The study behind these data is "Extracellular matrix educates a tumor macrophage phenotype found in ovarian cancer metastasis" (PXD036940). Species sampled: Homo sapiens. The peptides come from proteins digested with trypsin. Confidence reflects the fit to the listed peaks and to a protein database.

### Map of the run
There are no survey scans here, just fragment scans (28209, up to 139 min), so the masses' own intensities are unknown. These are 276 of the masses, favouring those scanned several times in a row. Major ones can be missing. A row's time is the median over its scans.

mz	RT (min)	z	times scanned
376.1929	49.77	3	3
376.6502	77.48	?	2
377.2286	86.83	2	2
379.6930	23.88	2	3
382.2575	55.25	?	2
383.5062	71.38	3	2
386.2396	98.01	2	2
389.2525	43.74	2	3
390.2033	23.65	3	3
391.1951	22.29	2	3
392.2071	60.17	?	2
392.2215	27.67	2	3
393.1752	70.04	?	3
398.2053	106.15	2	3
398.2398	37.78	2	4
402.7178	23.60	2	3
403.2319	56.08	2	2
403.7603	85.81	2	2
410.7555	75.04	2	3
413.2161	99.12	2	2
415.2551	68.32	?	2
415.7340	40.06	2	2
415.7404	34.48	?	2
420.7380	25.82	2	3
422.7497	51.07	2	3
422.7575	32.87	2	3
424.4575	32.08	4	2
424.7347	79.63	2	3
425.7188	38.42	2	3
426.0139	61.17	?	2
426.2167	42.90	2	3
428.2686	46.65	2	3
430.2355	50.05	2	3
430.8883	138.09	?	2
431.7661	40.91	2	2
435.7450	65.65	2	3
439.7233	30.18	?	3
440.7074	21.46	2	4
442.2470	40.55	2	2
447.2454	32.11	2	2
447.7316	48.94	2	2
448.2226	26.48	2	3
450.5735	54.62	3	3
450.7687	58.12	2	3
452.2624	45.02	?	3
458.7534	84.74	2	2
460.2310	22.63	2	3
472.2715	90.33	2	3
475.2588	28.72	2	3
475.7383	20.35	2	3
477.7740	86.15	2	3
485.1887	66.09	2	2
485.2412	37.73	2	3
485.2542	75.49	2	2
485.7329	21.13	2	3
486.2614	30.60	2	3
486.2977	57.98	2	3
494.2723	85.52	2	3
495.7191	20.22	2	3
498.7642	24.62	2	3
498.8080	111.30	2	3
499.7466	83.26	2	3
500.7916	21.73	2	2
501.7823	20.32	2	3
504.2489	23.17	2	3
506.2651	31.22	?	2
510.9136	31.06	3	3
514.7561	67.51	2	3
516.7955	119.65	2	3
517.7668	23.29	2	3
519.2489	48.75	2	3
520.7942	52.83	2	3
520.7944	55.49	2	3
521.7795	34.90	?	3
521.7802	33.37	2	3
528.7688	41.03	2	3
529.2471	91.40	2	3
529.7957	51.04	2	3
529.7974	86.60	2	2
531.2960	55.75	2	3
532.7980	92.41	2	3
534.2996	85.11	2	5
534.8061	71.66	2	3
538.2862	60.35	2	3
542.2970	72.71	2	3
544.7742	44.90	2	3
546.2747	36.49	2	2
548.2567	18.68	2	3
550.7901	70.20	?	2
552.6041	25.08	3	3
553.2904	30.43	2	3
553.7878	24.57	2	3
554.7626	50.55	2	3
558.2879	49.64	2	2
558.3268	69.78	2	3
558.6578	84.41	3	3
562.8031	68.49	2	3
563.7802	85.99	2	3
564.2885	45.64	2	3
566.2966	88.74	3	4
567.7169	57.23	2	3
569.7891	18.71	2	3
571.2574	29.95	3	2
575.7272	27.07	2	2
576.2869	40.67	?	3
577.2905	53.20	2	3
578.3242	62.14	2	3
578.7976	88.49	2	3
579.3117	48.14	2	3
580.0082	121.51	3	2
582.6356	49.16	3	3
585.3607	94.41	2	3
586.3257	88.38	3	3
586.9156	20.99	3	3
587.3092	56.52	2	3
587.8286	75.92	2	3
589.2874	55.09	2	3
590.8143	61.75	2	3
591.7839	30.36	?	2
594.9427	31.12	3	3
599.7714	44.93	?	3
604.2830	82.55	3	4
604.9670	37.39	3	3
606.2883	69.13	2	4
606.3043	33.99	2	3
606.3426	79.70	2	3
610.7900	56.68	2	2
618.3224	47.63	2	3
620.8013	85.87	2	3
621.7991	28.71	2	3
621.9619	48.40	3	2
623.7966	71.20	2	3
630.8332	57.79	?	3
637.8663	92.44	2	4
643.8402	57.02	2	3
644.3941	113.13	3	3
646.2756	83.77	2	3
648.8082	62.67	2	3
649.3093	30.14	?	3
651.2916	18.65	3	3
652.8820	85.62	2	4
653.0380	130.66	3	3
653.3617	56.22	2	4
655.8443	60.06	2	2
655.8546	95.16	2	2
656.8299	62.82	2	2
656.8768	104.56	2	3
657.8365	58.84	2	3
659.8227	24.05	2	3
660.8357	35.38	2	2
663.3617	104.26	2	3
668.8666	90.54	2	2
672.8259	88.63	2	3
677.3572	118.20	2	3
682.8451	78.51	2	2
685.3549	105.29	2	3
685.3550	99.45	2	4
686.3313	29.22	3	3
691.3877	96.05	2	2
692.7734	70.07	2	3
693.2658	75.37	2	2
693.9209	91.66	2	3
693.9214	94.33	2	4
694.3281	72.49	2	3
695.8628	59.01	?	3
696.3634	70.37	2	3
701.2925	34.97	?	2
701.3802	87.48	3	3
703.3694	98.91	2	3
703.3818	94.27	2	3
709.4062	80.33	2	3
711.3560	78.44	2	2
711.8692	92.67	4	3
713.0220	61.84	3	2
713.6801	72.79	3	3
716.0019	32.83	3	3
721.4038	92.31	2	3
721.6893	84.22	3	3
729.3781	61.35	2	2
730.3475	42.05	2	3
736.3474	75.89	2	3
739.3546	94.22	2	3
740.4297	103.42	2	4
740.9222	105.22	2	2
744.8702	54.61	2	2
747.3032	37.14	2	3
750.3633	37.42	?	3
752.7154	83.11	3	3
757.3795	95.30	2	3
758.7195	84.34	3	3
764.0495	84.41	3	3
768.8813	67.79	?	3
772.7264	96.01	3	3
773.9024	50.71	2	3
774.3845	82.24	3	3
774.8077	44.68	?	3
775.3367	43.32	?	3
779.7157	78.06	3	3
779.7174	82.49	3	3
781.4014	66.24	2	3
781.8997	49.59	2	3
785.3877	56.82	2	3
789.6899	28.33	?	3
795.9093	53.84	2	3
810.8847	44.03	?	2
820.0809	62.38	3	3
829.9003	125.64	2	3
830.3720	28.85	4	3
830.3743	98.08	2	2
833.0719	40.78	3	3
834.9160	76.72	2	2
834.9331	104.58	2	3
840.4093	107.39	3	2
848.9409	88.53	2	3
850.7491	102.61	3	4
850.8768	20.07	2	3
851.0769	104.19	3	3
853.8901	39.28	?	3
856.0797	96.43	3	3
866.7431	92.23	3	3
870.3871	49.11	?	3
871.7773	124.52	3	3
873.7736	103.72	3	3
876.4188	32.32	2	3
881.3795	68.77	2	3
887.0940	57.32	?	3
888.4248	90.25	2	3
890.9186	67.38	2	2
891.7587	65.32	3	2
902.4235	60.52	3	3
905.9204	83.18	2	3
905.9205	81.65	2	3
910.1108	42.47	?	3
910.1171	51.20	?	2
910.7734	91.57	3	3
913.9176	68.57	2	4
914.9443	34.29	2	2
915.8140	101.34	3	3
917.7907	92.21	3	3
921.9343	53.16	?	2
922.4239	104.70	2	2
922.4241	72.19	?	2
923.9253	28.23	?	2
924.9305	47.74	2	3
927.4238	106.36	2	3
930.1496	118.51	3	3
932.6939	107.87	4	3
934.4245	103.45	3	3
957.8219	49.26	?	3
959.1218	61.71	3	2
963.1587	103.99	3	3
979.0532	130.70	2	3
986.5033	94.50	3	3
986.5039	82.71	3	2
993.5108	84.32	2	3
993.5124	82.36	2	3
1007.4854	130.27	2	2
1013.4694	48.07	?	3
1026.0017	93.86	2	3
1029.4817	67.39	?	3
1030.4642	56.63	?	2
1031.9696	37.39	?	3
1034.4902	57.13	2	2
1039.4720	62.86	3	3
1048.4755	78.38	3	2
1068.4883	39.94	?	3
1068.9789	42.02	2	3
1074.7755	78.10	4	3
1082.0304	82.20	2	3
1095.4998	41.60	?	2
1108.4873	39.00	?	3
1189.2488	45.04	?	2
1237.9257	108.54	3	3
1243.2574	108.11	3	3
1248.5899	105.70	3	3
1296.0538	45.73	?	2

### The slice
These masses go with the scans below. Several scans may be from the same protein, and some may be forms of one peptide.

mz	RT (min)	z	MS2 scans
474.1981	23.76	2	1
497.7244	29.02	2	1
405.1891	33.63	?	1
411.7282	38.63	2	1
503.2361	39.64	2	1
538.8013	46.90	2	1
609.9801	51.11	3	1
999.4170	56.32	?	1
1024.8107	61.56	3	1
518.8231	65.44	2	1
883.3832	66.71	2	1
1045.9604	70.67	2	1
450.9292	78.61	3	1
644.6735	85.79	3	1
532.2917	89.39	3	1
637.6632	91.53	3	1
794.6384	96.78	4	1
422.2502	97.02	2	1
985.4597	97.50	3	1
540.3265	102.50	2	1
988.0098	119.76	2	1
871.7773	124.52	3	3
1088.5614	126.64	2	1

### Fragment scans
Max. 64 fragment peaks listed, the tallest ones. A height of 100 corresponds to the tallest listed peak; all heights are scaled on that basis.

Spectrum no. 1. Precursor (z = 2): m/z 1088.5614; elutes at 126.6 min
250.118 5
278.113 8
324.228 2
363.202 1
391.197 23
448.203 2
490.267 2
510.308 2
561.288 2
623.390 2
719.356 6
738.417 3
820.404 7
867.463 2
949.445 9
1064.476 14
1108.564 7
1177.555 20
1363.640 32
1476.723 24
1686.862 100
Peaks accounted for: 448.203 is y4; 561.288 is y5 +I; 719.356 is y7 +GT; 820.404 is y8 +T; 949.445 is y9 +E; 1064.476 is y10 +N[+0.9840]; 1177.555 is y11 +L; 1363.640 is y12 +W; 1476.723 is y13 +L; 1686.862 is y15 +PI; 278.113 is b2 +NY; 391.197 is b3 +I; 490.267 is b4 +V; 250.118 is a2; 363.202 is a3; 324.228 is internal PIL; 510.308 is internal PILW; 623.390 is internal PILWL; 738.417 is internal PILWLN[+0.9840]
Suggested sequence: NYIVPILWLN[+0.9840]ETGTIGDEK
How sure: 99%
Runners-up: n/a

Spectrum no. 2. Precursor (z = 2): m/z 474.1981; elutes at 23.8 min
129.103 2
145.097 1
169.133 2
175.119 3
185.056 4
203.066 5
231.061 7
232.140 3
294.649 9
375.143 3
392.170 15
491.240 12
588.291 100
Peaks accounted for: 175.119 is y1 +R; 232.140 is y2 +G; 392.170 is y3 +C[+57.0215]; 491.240 is y4 +V; 588.291 is y5 +P; 294.649 is y5++; 231.061 is b2 +DD; 375.143 is y3-NH3; 203.066 is a2
Suggested sequence: DDEPVC[+57.0215]GR
How sure: 99%
Runners-up: n/a

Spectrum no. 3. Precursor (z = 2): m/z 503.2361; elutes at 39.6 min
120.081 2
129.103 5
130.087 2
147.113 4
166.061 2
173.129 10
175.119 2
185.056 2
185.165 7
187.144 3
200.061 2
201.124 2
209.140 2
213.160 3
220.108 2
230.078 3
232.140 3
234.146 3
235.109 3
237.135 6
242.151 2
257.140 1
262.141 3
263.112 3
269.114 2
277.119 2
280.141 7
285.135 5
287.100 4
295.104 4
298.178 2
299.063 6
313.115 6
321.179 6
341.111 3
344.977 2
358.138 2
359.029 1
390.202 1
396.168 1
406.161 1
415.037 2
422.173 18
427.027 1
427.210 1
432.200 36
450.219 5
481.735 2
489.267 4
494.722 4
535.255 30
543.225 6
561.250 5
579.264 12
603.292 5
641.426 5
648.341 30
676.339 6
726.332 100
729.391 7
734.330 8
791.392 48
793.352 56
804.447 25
Peaks accounted for: 147.113 is y1 +K; 262.141 is y2 +D; 422.173 is y3 +C[+57.0215]; 535.255 is y4 +L; 648.341 is y5 +I; 230.078 is b2 +DN; 287.100 is b3 +G; 358.138 is b4 +A; 129.103 is y1-H2O; 130.087 is y1-NH3; 341.111 is b4-NH3; 726.332 is b7-H2O; 494.722 is p-NH3++; 242.151 is internal GAI
Suggested sequence: DNGAILC[+57.0215]DK
How sure: 99%
Runners-up: n/a

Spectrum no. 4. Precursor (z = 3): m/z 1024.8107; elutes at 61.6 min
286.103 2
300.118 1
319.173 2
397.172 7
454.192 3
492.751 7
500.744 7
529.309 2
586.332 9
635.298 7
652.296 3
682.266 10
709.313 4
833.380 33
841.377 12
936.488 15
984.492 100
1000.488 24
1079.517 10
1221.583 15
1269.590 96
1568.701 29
Peaks accounted for: 319.173 is y3 +GSR; 529.309 is y5 +PI; 586.332 is y6 +G; 984.492 is y10; 492.751 is y10++; 1269.590 is y13 +P[+15.9949]GD; 635.298 is y13++; 1568.701 is y16 +P[+15.9949]GE; 841.377 is y17++ +P[+15.9949]; 1079.517 is b12; 286.103 is internal P[+15.9949]GD; 300.118 is internal P[+15.9949]GE
Suggested sequence: GPQGLQGQQGGAGPTGP[+15.9949]P[+15.9949]GEP[+15.9949]GDP[+15.9949]GPMGPIGSR
How sure: 15%
Runners-up: GPQGLQGQQGGAGP[+15.9949]TGPP[+15.9949]GEP[+15.9949]GDP[+15.9949]GPMGPIGSR (prob. 15%); anything else (prob. 70%)
The site of the modification is ambiguous.

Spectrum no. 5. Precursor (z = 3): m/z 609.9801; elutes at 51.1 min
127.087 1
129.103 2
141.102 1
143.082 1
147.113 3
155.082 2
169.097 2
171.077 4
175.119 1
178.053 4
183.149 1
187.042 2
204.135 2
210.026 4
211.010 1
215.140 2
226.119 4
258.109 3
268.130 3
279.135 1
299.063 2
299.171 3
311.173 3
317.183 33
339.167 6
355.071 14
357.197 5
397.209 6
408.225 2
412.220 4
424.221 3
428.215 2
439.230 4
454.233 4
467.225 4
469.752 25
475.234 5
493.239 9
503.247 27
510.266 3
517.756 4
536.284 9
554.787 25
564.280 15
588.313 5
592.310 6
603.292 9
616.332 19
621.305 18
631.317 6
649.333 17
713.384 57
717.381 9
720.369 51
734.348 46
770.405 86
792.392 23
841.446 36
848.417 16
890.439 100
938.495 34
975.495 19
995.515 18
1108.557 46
Peaks accounted for: 147.113 is y1 +K; 204.135 is y2 +G; 317.183 is y3 +P[+15.9949]; 503.247 is y5 +GE; 616.332 is y6 +L; 713.384 is y7 +P; 357.197 is y7++; 770.405 is y8 +G; 841.446 is y9 +A; 938.495 is y10 +P; 469.752 is y10++; 995.515 is y11 +G; 1108.557 is y12 +P[+15.9949]; 554.787 is y12++; 424.221 is b5; 592.310 is b7 +PA; 649.333 is b8 +G; 720.369 is b9 +A; 890.439 is b11 +P[+15.9949]G; 299.171 is y3-H2O; 428.215 is y4-H2O; 412.220 is y9-H2O++; 631.317 is b8-H2O; 129.103 is a2; 127.087 is internal GP-CO; 141.102 is internal PA-CO; 143.082 is internal P[+15.9949]G-CO; 155.082 is internal GP; 169.097 is internal PA; 171.077 is internal P[+15.9949]G; 226.119 is internal GPA; 268.130 is internal GPP[+15.9949]; 339.167 is internal P[+15.9949]GPA; 397.209 is internal PLGE; 467.225 is internal P[+15.9949]GPAGA; 493.239 is internal PP[+15.9949]GPAG
Suggested sequence: VGPP[+15.9949]GPAGAP[+15.9949]GPAGPLGEP[+15.9949]GK
How sure: 60%
Runners-up: anything else (prob. 40%)

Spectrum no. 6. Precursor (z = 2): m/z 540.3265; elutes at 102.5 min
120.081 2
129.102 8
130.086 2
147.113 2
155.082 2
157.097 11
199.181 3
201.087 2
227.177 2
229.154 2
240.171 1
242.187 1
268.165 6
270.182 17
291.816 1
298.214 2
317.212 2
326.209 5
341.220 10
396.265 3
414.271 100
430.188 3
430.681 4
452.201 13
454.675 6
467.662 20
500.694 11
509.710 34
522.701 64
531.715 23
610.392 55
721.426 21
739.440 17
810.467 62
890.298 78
Peaks accounted for: 147.113 is y1 +K; 414.271 is y4 +PGI; 610.392 is y6 +PV; 739.440 is y7 +E; 810.467 is y8 +A; 157.097 is b1 +[+43.0058]-L; 270.182 is b2 +L; 341.220 is b3 +A; 130.086 is y1-NH3; 721.426 is y7-H2O; 129.102 is a1; 242.187 is a2; 155.082 is internal PG; 201.087 is internal AE; 268.165 is internal PGI
Suggested sequence: [+43.0058]-LLAEPVPGIK
How sure: 90%
Runners-up: n/a

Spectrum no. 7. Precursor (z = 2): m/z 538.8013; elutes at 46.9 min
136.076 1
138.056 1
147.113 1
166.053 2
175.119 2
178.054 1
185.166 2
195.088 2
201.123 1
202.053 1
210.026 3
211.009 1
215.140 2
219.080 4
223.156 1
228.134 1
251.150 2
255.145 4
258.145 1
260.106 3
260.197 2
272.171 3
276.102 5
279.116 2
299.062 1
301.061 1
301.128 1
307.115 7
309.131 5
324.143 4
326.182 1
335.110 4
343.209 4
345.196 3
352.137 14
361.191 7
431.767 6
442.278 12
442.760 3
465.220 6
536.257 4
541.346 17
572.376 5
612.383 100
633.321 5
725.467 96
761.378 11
Peaks accounted for: 175.119 is y1 +R; 272.171 is y2 +P; 343.209 is y3 +A; 442.278 is y4 +V; 541.346 is y5 +V; 612.383 is y6 +A; 725.467 is y7 +L; 431.767 is y8++ +H; 352.137 is b3 +[+43.0058]-NGH; 465.220 is b4 +L; 536.257 is b5 +A; 255.145 is y2-NH3; 326.182 is y3-NH3; 335.110 is b3-NH3; 324.143 is a3; 195.088 is internal GH; 223.156 is internal HL-CO; 251.150 is internal HL
Suggested sequence: [+43.0058]-NGHLAVVAPR
How sure: 90%
Runners-up: n/a

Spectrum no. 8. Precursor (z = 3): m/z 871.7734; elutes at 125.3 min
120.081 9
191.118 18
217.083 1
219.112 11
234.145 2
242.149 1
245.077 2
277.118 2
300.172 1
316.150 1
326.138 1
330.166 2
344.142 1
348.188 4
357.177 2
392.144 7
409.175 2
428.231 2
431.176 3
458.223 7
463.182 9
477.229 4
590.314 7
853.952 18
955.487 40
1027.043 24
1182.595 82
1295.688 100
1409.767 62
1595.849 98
Peaks accounted for: 234.145 is y2 +SK; 348.188 is y3 +N; 477.229 is y4 +E; 590.314 is y5 +L; 955.487 is y8 +HN[+0.9840]L; 1409.767 is y12; 1595.849 is y13 +W; 1027.043 is y17++; 219.112 is b2 +AF; 853.952 is y14-NH3++; 191.118 is a2; 217.083 is internal TD; 242.149 is internal LQ; 277.118 is internal FE; 300.172 is internal WL; 316.150 is internal VTD; 330.166 is internal TDL; 357.177 is internal DLQ; 428.231 is internal LQW; 458.223 is internal TDLQ; 120.081 is immonium F
Suggested sequence: AFENVTDLQWLILDHN[+0.9840]LLENSK
How sure: 35%
Runners-up: AFEN[+0.9840]VTDLQWLILDHNLLENSK (prob. 20%); AFENVTDLQ[+0.9840]WLILDHNLLENSK (prob. 20%); anything else (prob. 25%)
The site of the modification is ambiguous.

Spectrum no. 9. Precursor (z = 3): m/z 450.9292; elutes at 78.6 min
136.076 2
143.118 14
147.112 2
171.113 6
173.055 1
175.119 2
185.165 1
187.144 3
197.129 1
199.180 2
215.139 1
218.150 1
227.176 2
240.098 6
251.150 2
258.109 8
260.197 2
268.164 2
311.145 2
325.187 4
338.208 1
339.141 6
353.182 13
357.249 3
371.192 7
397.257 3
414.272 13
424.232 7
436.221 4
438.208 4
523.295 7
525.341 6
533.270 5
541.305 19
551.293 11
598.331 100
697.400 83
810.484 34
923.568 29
Peaks accounted for: 147.112 is y1 +K; 260.197 is y2 +L; 397.257 is y3 +H; 598.331 is y6 +GGS; 697.400 is y7 +V; 923.568 is y9 +LL; 171.113 is b2 +GL; 143.118 is a2; 199.180 is internal LL-CO; 227.176 is internal LL; 240.098 is internal EQ-H2O; 251.150 is internal HL; 258.109 is internal EQ; 339.141 is internal GGSH; 353.182 is internal LEQ-H2O; 371.192 is internal LEQ
Suggested sequence: GLEQLLVGGSHLK
How sure: 99%
Runners-up: n/a

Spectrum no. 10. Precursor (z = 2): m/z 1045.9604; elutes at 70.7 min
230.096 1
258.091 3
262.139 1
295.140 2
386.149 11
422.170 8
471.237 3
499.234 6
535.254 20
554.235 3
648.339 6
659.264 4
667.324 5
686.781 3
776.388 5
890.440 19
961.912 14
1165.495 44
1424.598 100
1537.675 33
Relative to scan 3, this peptide measures about 1085.45 Da heavier. Recurring here: scan 3's y2, y3, y4 and y5.
Peaks accounted for: 262.139 is y2 +DK; 422.170 is y3 +C[+57.0215]; 535.254 is y4 +L; 648.339 is y5 +I; 776.388 is y7 +GA; 890.440 is y8 +N; 1165.495 is y10 +C[+57.0215]D; 1424.598 is y12 +C[+57.0215]V; 1537.675 is y13 +I; 961.912 is y16++ +PC[+57.0215]Q; 554.235 is b5; 667.324 is b6 +I; 230.096 is internal PC[+57.0215]-CO; 258.091 is internal PC[+57.0215]; 386.149 is internal PC[+57.0215]Q; 499.234 is internal PC[+57.0215]QI; 659.264 is internal PC[+57.0215]QIC[+57.0215]
Suggested sequence: PAPC[+57.0215]QIC[+57.0215]VC[+57.0215]DNGAILC[+57.0215]DK
How sure: 99%
Runners-up: n/a

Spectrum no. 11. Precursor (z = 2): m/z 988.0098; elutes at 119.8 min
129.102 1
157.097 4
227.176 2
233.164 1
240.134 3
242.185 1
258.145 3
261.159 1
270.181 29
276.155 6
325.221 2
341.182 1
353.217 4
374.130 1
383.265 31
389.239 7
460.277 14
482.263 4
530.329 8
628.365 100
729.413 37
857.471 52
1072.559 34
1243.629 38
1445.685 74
Peaks accounted for: 276.155 is y2 +EK; 389.239 is y3 +I; 460.277 is y4 +A; 628.365 is y6 +PA; 729.413 is y7 +T; 857.471 is y9 +GA; 1072.559 is y11 +SQ; 1243.629 is y13 +GN; 1445.685 is y15 +SD; 157.097 is b1 +[+43.0058]-L; 270.181 is b2 +L; 383.265 is b3 +L; 530.329 is b4 +F; 258.145 is y2-H2O; 129.102 is a1; 242.185 is a2; 227.176 is internal LL; 233.164 is internal LF-CO; 240.134 is internal PAA; 261.159 is internal LF; 341.182 is internal ATPA; 353.217 is internal PAAI; 374.130 is internal SDGN; 482.263 is internal PAAIE
Suggested sequence: [+43.0058]-LLLFSDGNSQGATPAAIEK
How sure: 85%
Runners-up: anything else (prob. 15%)

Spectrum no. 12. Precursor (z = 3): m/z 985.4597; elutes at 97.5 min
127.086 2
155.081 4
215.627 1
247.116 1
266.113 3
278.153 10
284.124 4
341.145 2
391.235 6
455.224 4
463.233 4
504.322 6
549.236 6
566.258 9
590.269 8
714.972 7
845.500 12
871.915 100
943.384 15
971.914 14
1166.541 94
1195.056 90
Peaks accounted for: 278.153 is y2 +MK; 391.235 is y3 +I; 504.322 is y4 +I; 845.500 is y7 +ILD; 871.915 is y15++; 1166.541 is y21++; 1195.056 is y22++ +G; 155.081 is b2 +GP; 284.124 is b3 +E; 341.145 is b4 +G; 566.258 is b6 +PQ; 266.113 is b3-H2O; 549.236 is b6-NH3; 127.086 is a2; 590.269 is internal PP[+15.9949]GHQG
Suggested sequence: GPEGPQGPP[+15.9949]GHQGPP[+15.9949]GPDEC[+57.0215]EILDIIMK
How sure: 30%
Runners-up: anything else (prob. 70%)

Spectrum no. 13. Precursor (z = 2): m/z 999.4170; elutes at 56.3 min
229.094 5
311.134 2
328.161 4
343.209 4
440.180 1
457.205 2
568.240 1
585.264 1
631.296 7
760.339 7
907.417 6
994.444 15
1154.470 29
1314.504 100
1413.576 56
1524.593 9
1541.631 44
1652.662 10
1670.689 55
Peaks accounted for: 343.209 is y3 +PAR; 631.296 is y5 +C[+57.0215]Q; 760.339 is y6 +E; 907.417 is y7 +F; 994.444 is y8 +S; 1154.470 is y9 +C[+57.0215]; 1314.504 is y10 +C[+57.0215]; 1413.576 is y11 +V; 1541.631 is y12 +Q; 1670.689 is y13 +E; 229.094 is b2 +NN; 328.161 is b3 +V; 457.205 is b4 +E; 585.264 is b5 +Q; 1524.593 is y12-NH3; 1652.662 is y13-H2O; 311.134 is b3-NH3; 440.180 is b4-NH3; 568.240 is b5-NH3
Suggested sequence: NNVEQVC[+57.0215]C[+57.0215]SFEC[+57.0215]QPAR
How sure: 99%
Runners-up: n/a

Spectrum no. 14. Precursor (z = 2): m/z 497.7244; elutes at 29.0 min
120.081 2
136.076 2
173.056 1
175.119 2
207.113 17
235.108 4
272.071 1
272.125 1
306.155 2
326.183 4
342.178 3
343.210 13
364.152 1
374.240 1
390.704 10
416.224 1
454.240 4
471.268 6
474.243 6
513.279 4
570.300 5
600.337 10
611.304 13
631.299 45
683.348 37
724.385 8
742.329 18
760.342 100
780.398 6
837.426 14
Compared with scan 13, the neutral mass is about 1003.39 Da lighter. The peaks in common include that scan's y3, y5 and y6.
Peaks accounted for: 175.119 is y1 +R; 343.210 is y3 +PA; 471.268 is y4 +Q; 631.299 is y5 +C[+57.0215]; 760.342 is y6 +E; 235.108 is b2 +SF; 364.152 is b3 +E; 326.183 is y3-NH3; 454.240 is y4-NH3; 742.329 is y6-H2O; 207.113 is a2; 120.081 is immonium F
Suggested sequence: SFEC[+57.0215]QPAR
How sure: 99%
Runners-up: n/a

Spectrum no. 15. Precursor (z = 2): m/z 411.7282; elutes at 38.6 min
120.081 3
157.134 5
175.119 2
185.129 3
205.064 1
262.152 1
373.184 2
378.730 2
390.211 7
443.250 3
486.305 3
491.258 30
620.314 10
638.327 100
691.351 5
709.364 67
Peaks accounted for: 175.119 is y1 +R; 262.152 is y2 +S; 390.211 is y3 +Q; 491.258 is y4 +T; 638.327 is y5 +F; 709.364 is y6 +A; 185.129 is b2 +LA; 373.184 is y3-NH3; 620.314 is y5-H2O; 691.351 is y6-H2O; 157.134 is a2; 120.081 is immonium F
Suggested sequence: LAFTQSR
How sure: 99%
Runners-up: n/a

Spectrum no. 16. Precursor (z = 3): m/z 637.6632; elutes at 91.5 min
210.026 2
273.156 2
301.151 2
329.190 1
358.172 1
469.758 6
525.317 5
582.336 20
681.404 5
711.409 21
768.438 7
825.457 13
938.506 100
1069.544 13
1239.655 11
Peaks accounted for: 329.190 is y3 +GPR; 525.317 is y5 +PV; 582.336 is y6 +G; 681.404 is y7 +V; 768.438 is y8 +S; 825.457 is y9 +G; 938.506 is y10 +P[+15.9949]; 469.758 is y10++; 1069.544 is y11 +M; 1239.655 is y13 +GL; 301.151 is b3 +[+43.0058]-SGL; 358.172 is b4 +G; 273.156 is a3
Suggested sequence: [+43.0058]-SGLGSQVGLMP[+15.9949]GSVGPVGPR
How sure: 90%
Runners-up: n/a

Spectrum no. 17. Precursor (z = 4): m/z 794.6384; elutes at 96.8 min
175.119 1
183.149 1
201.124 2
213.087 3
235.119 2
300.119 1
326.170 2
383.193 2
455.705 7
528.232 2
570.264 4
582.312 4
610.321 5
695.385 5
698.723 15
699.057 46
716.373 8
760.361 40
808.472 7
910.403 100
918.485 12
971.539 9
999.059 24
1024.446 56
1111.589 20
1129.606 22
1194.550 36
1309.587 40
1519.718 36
Peaks accounted for: 175.119 is y1 +R; 570.264 is y4 +EEH; 910.403 is y7 +PNE; 455.705 is y7++; 1024.446 is y8 +N; 1194.550 is y10 +GL; 1309.587 is y11 +D; 1519.718 is y13 +PI; 760.361 is y13++; 201.124 is b2 +IS; 695.385 is b6; 808.472 is b7 +L; 971.539 is b8 +Y; 1129.606 is b10 +AS; 1111.589 is b10-H2O; 213.087 is internal PD; 235.119 is internal PH; 300.119 is internal SPD; 326.170 is internal PID; 383.193 is internal PIDG; 528.232 is internal PDVSE; 610.321 is internal PIDGLN
Suggested sequence: ISLPHFLYASPDVSEPIDGLNPNEEEHR
How sure: 90%
Runners-up: n/a

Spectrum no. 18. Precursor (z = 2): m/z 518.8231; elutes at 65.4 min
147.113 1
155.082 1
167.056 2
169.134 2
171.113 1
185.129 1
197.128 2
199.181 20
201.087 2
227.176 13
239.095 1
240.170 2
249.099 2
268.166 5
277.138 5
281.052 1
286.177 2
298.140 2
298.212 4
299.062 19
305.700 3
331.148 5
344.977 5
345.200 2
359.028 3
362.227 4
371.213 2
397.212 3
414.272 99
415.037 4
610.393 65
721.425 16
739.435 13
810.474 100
Compared with scan 6, this peptide measures about 43.01 Da lighter. Recurring here: scan 6's y1, y4, y6, y7 and y8. Moved by the same mass: scan 6's b2 to 227.176, b3 to 298.212.
Peaks accounted for: 147.113 is y1 +K; 414.272 is y4 +PGI; 610.393 is y6 +PV; 305.700 is y6++; 739.435 is y7 +E; 810.474 is y8 +A; 227.176 is b2 +LL; 298.212 is b3 +A; 721.425 is y7-H2O; 199.181 is a2; 155.082 is internal PG; 169.134 is internal PV-CO; 171.113 is internal GI; 185.129 is internal LA; 197.128 is internal PV; 201.087 is internal AE; 268.166 is internal PGI; 298.140 is internal AEP
Suggested sequence: LLAEPVPGIK
How sure: 99%
Runners-up: n/a

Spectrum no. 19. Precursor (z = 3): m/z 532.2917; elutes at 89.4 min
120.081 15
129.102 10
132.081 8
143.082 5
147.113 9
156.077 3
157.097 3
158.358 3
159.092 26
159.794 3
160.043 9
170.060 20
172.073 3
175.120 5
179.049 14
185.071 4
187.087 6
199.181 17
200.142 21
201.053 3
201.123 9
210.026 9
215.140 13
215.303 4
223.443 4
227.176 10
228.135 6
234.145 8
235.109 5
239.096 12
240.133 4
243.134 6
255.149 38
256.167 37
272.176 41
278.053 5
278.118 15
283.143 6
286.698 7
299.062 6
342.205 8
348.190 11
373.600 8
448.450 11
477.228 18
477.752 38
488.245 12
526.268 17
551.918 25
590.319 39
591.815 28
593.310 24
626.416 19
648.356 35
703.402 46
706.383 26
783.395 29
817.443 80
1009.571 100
Peaks accounted for: 147.113 is y1 +K; 234.145 is y2 +S; 348.190 is y3 +N; 477.228 is y4 +E; 590.319 is y5 +L; 703.402 is y6 +L; 817.443 is y7 +N; 477.752 is y8++ +H; 591.815 is y10++ +LD; 648.356 is y11++ +I; 129.102 is y1-H2O; 526.268 is y9-H2O++; 272.176 is a2; 342.205 is internal ILD; 159.092 is immonium W
Suggested sequence: WLILDHNLLENSK
How sure: 99%
Runners-up: n/a

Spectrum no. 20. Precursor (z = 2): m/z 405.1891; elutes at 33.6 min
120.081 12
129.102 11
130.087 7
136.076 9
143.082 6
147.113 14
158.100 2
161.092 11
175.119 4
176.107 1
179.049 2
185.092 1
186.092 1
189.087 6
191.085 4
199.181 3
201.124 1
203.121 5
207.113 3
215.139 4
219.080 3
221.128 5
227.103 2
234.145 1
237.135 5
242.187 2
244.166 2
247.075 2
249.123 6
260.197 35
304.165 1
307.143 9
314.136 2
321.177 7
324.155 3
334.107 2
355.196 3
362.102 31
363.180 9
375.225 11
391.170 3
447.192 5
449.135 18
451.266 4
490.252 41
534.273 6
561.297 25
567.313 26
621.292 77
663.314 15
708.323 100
Peaks accounted for: 147.113 is y1 +K; 260.197 is y2 +L; 375.225 is y3 +D; 490.252 is y4 +D; 621.292 is y5 +M; 708.323 is y6 +S; 189.087 is b2 +TS; 129.102 is y1-H2O; 130.087 is y1-NH3; 242.187 is y2-H2O; 161.092 is a2; 191.085 is internal SM-CO; 219.080 is internal SM; 247.075 is internal MD; 334.107 is internal SMD; 362.102 is internal MDD; 449.135 is internal SMDD
Suggested sequence: TSMDDLK
How sure: 99%
Runners-up: n/a

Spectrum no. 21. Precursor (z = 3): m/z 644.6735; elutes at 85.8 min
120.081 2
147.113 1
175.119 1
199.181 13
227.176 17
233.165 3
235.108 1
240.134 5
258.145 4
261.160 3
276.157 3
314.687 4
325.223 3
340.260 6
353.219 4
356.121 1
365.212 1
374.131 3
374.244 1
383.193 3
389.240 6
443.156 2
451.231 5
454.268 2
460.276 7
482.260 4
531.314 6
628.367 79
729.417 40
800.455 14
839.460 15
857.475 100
Relative to scan 11, the neutral mass is about 43.01 Da lighter. The peaks in common include that scan's y2, y3, y4, y6, y7 and y9. Moved by the same mass: that scan's b2 to 227.176, b3 to 340.260.
Peaks accounted for: 147.113 is y1 +K; 276.157 is y2 +E; 389.240 is y3 +I; 460.276 is y4 +A; 531.314 is y5 +A; 628.367 is y6 +P; 314.687 is y6++; 729.417 is y7 +T; 365.212 is y7++; 800.455 is y8 +A; 857.475 is y9 +G; 227.176 is b2 +LL; 340.260 is b3 +L; 258.145 is y2-H2O; 839.460 is y9-H2O; 199.181 is a2; 233.165 is internal LF-CO; 235.108 is internal FS; 240.134 is internal PAA; 261.160 is internal LF; 353.219 is internal PAAI; 374.131 is internal SDGN; 374.244 is internal LLF; 482.260 is internal PAAIE; 120.081 is immonium F
Suggested sequence: LLLFSDGNSQGATPAAIEK
How sure: 99%
Runners-up: n/a

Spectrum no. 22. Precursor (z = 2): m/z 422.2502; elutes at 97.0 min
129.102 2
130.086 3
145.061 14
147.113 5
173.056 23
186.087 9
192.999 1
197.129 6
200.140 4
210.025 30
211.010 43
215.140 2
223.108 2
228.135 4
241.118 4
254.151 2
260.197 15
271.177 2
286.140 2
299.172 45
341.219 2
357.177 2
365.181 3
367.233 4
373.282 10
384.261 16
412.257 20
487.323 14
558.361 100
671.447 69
Peaks accounted for: 147.113 is y1 +K; 260.197 is y2 +L; 373.282 is y3 +I; 487.323 is y4 +N; 558.361 is y5 +A; 671.447 is y6 +L; 173.056 is b1 +[+43.0058]-E; 286.140 is b2 +L; 357.177 is b3 +A; 129.102 is y1-H2O; 130.086 is y1-NH3; 145.061 is a1; 186.087 is internal AN; 200.140 is internal NI-CO; 228.135 is internal NI; 299.172 is internal LAN; 341.219 is internal NIL; 412.257 is internal LANI
Suggested sequence: [+43.0058]-ELANILK
How sure: 90%
Runners-up: n/a

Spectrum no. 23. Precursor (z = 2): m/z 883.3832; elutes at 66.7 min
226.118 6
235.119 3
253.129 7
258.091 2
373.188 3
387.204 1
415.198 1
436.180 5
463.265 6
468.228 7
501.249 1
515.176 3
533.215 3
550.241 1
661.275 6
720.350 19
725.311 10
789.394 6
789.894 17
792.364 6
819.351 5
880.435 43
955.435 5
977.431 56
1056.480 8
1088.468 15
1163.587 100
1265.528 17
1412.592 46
Peaks accounted for: 253.129 is y2 +PH; 463.265 is y4 +PL; 720.350 is y6 +PC[+57.0215]; 977.431 is y8 +PC[+57.0215]; 1265.528 is y10 +C[+57.0215]Q; 1412.592 is y11 +F; 819.351 is y13++ +PQ; 226.118 is b3 +GAP; 501.249 is b5 +QF; 661.275 is b6 +C[+57.0215]; 235.119 is y2-H2O; 1088.468 is y9-NH3; 258.091 is internal PC[+57.0215]; 373.188 is internal PQF; 468.228 is internal PC[+57.0215]PL; 515.176 is internal PC[+57.0215]PC[+57.0215]; 533.215 is internal PQFC[+57.0215]; 725.311 is internal PC[+57.0215]PC[+57.0215]PL
Suggested sequence: GAPQFC[+57.0215]QPC[+57.0215]PC[+57.0215]PLPH
How sure: 99%
Runners-up: n/a

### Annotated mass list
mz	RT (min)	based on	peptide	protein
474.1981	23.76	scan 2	DDEPVC[+57.0215]GR	APMAP
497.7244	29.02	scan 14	SFEC[+57.0215]QPAR	COL6A1
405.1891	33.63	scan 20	TSMDDLK	LAMA4
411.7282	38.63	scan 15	LAFTQSR	LAMA4
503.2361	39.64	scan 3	DNGAILC[+57.0215]DK	COL5A2
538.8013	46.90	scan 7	[+43.0058]-NGHLAVVAPR	MYO1C
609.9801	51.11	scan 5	VGPP[+15.9949]GPAGAP[+15.9949]GPAGPLGEP[+15.9949]GK (uncertain)	COL5A2, if the peptide is right
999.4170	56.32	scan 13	NNVEQVC[+57.0215]C[+57.0215]SFEC[+57.0215]QPAR	COL6A1
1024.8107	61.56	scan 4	GPQGLQGQQGGAGPTGP[+15.9949]P[+15.9949]GEP[+15.9949]GDP[+15.9949]GPMGPIGSR (only a guess)	COL5A2, if the peptide is right
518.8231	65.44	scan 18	LLAEPVPGIK	UBE2N (or a close relative)
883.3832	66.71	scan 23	GAPQFC[+57.0215]QPC[+57.0215]PC[+57.0215]PLPH	LAMA4
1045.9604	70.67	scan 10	PAPC[+57.0215]QIC[+57.0215]VC[+57.0215]DNGAILC[+57.0215]DK	COL5A2
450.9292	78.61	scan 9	GLEQLLVGGSHLK	COL6A1
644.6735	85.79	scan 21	LLLFSDGNSQGATPAAIEK	COL6A1
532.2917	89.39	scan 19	WLILDHNLLENSK	LUM
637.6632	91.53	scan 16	[+43.0058]-SGLGSQVGLMP[+15.9949]GSVGPVGPR	COL5A2
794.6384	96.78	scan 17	ISLPHFLYASPDVSEPIDGLNPNEEEHR	CD36
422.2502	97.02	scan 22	[+43.0058]-ELANILK	TGFBI (or a close relative)
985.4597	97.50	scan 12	GPEGPQGPP[+15.9949]GHQGPP[+15.9949]GPDEC[+57.0215]EILDIIMK (only a guess)	COL6A1, if the peptide is right
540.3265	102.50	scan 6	[+43.0058]-LLAEPVPGIK	UBE2N (or a close relative)
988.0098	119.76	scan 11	[+43.0058]-LLLFSDGNSQGATPAAIEK	COL6A1
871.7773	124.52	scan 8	AFENVTDLQWLILDHN[+0.9840]LLENSK (only a guess)	LUM, if the peptide is right
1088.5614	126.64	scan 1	NYIVPILWLN[+0.9840]ETGTIGDEK	CD36

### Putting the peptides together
- Scans 1 and 17: 2 peptides of Platelet glycoprotein 4 (CD36, P16671). These scans cover residues 341-368 and 408-426 of its 472 residues.
- Scans 3, 10 and 16: 3 peptides of Collagen alpha-2(V) chain (COL5A2, P05997). These scans cover residues 56-73 and 202-221 of its 1499 residues. Scans 4 and 5 may belong here too.
- Scans 9, 11, 13, 14 and 21: 4 peptides of Collagen alpha-1(VI) chain (COL6A1, P12109). These scans cover residues 136-148, 241-256 and 939-957 of its 1028 residues. Scan 12 may belong here too.
- Scans 15, 20 and 23: 3 peptides of Laminin subunit alpha-4 (LAMA4, Q16363). These scans cover residues 124-138, 850-856 and 1040-1046 of its 1823 residues.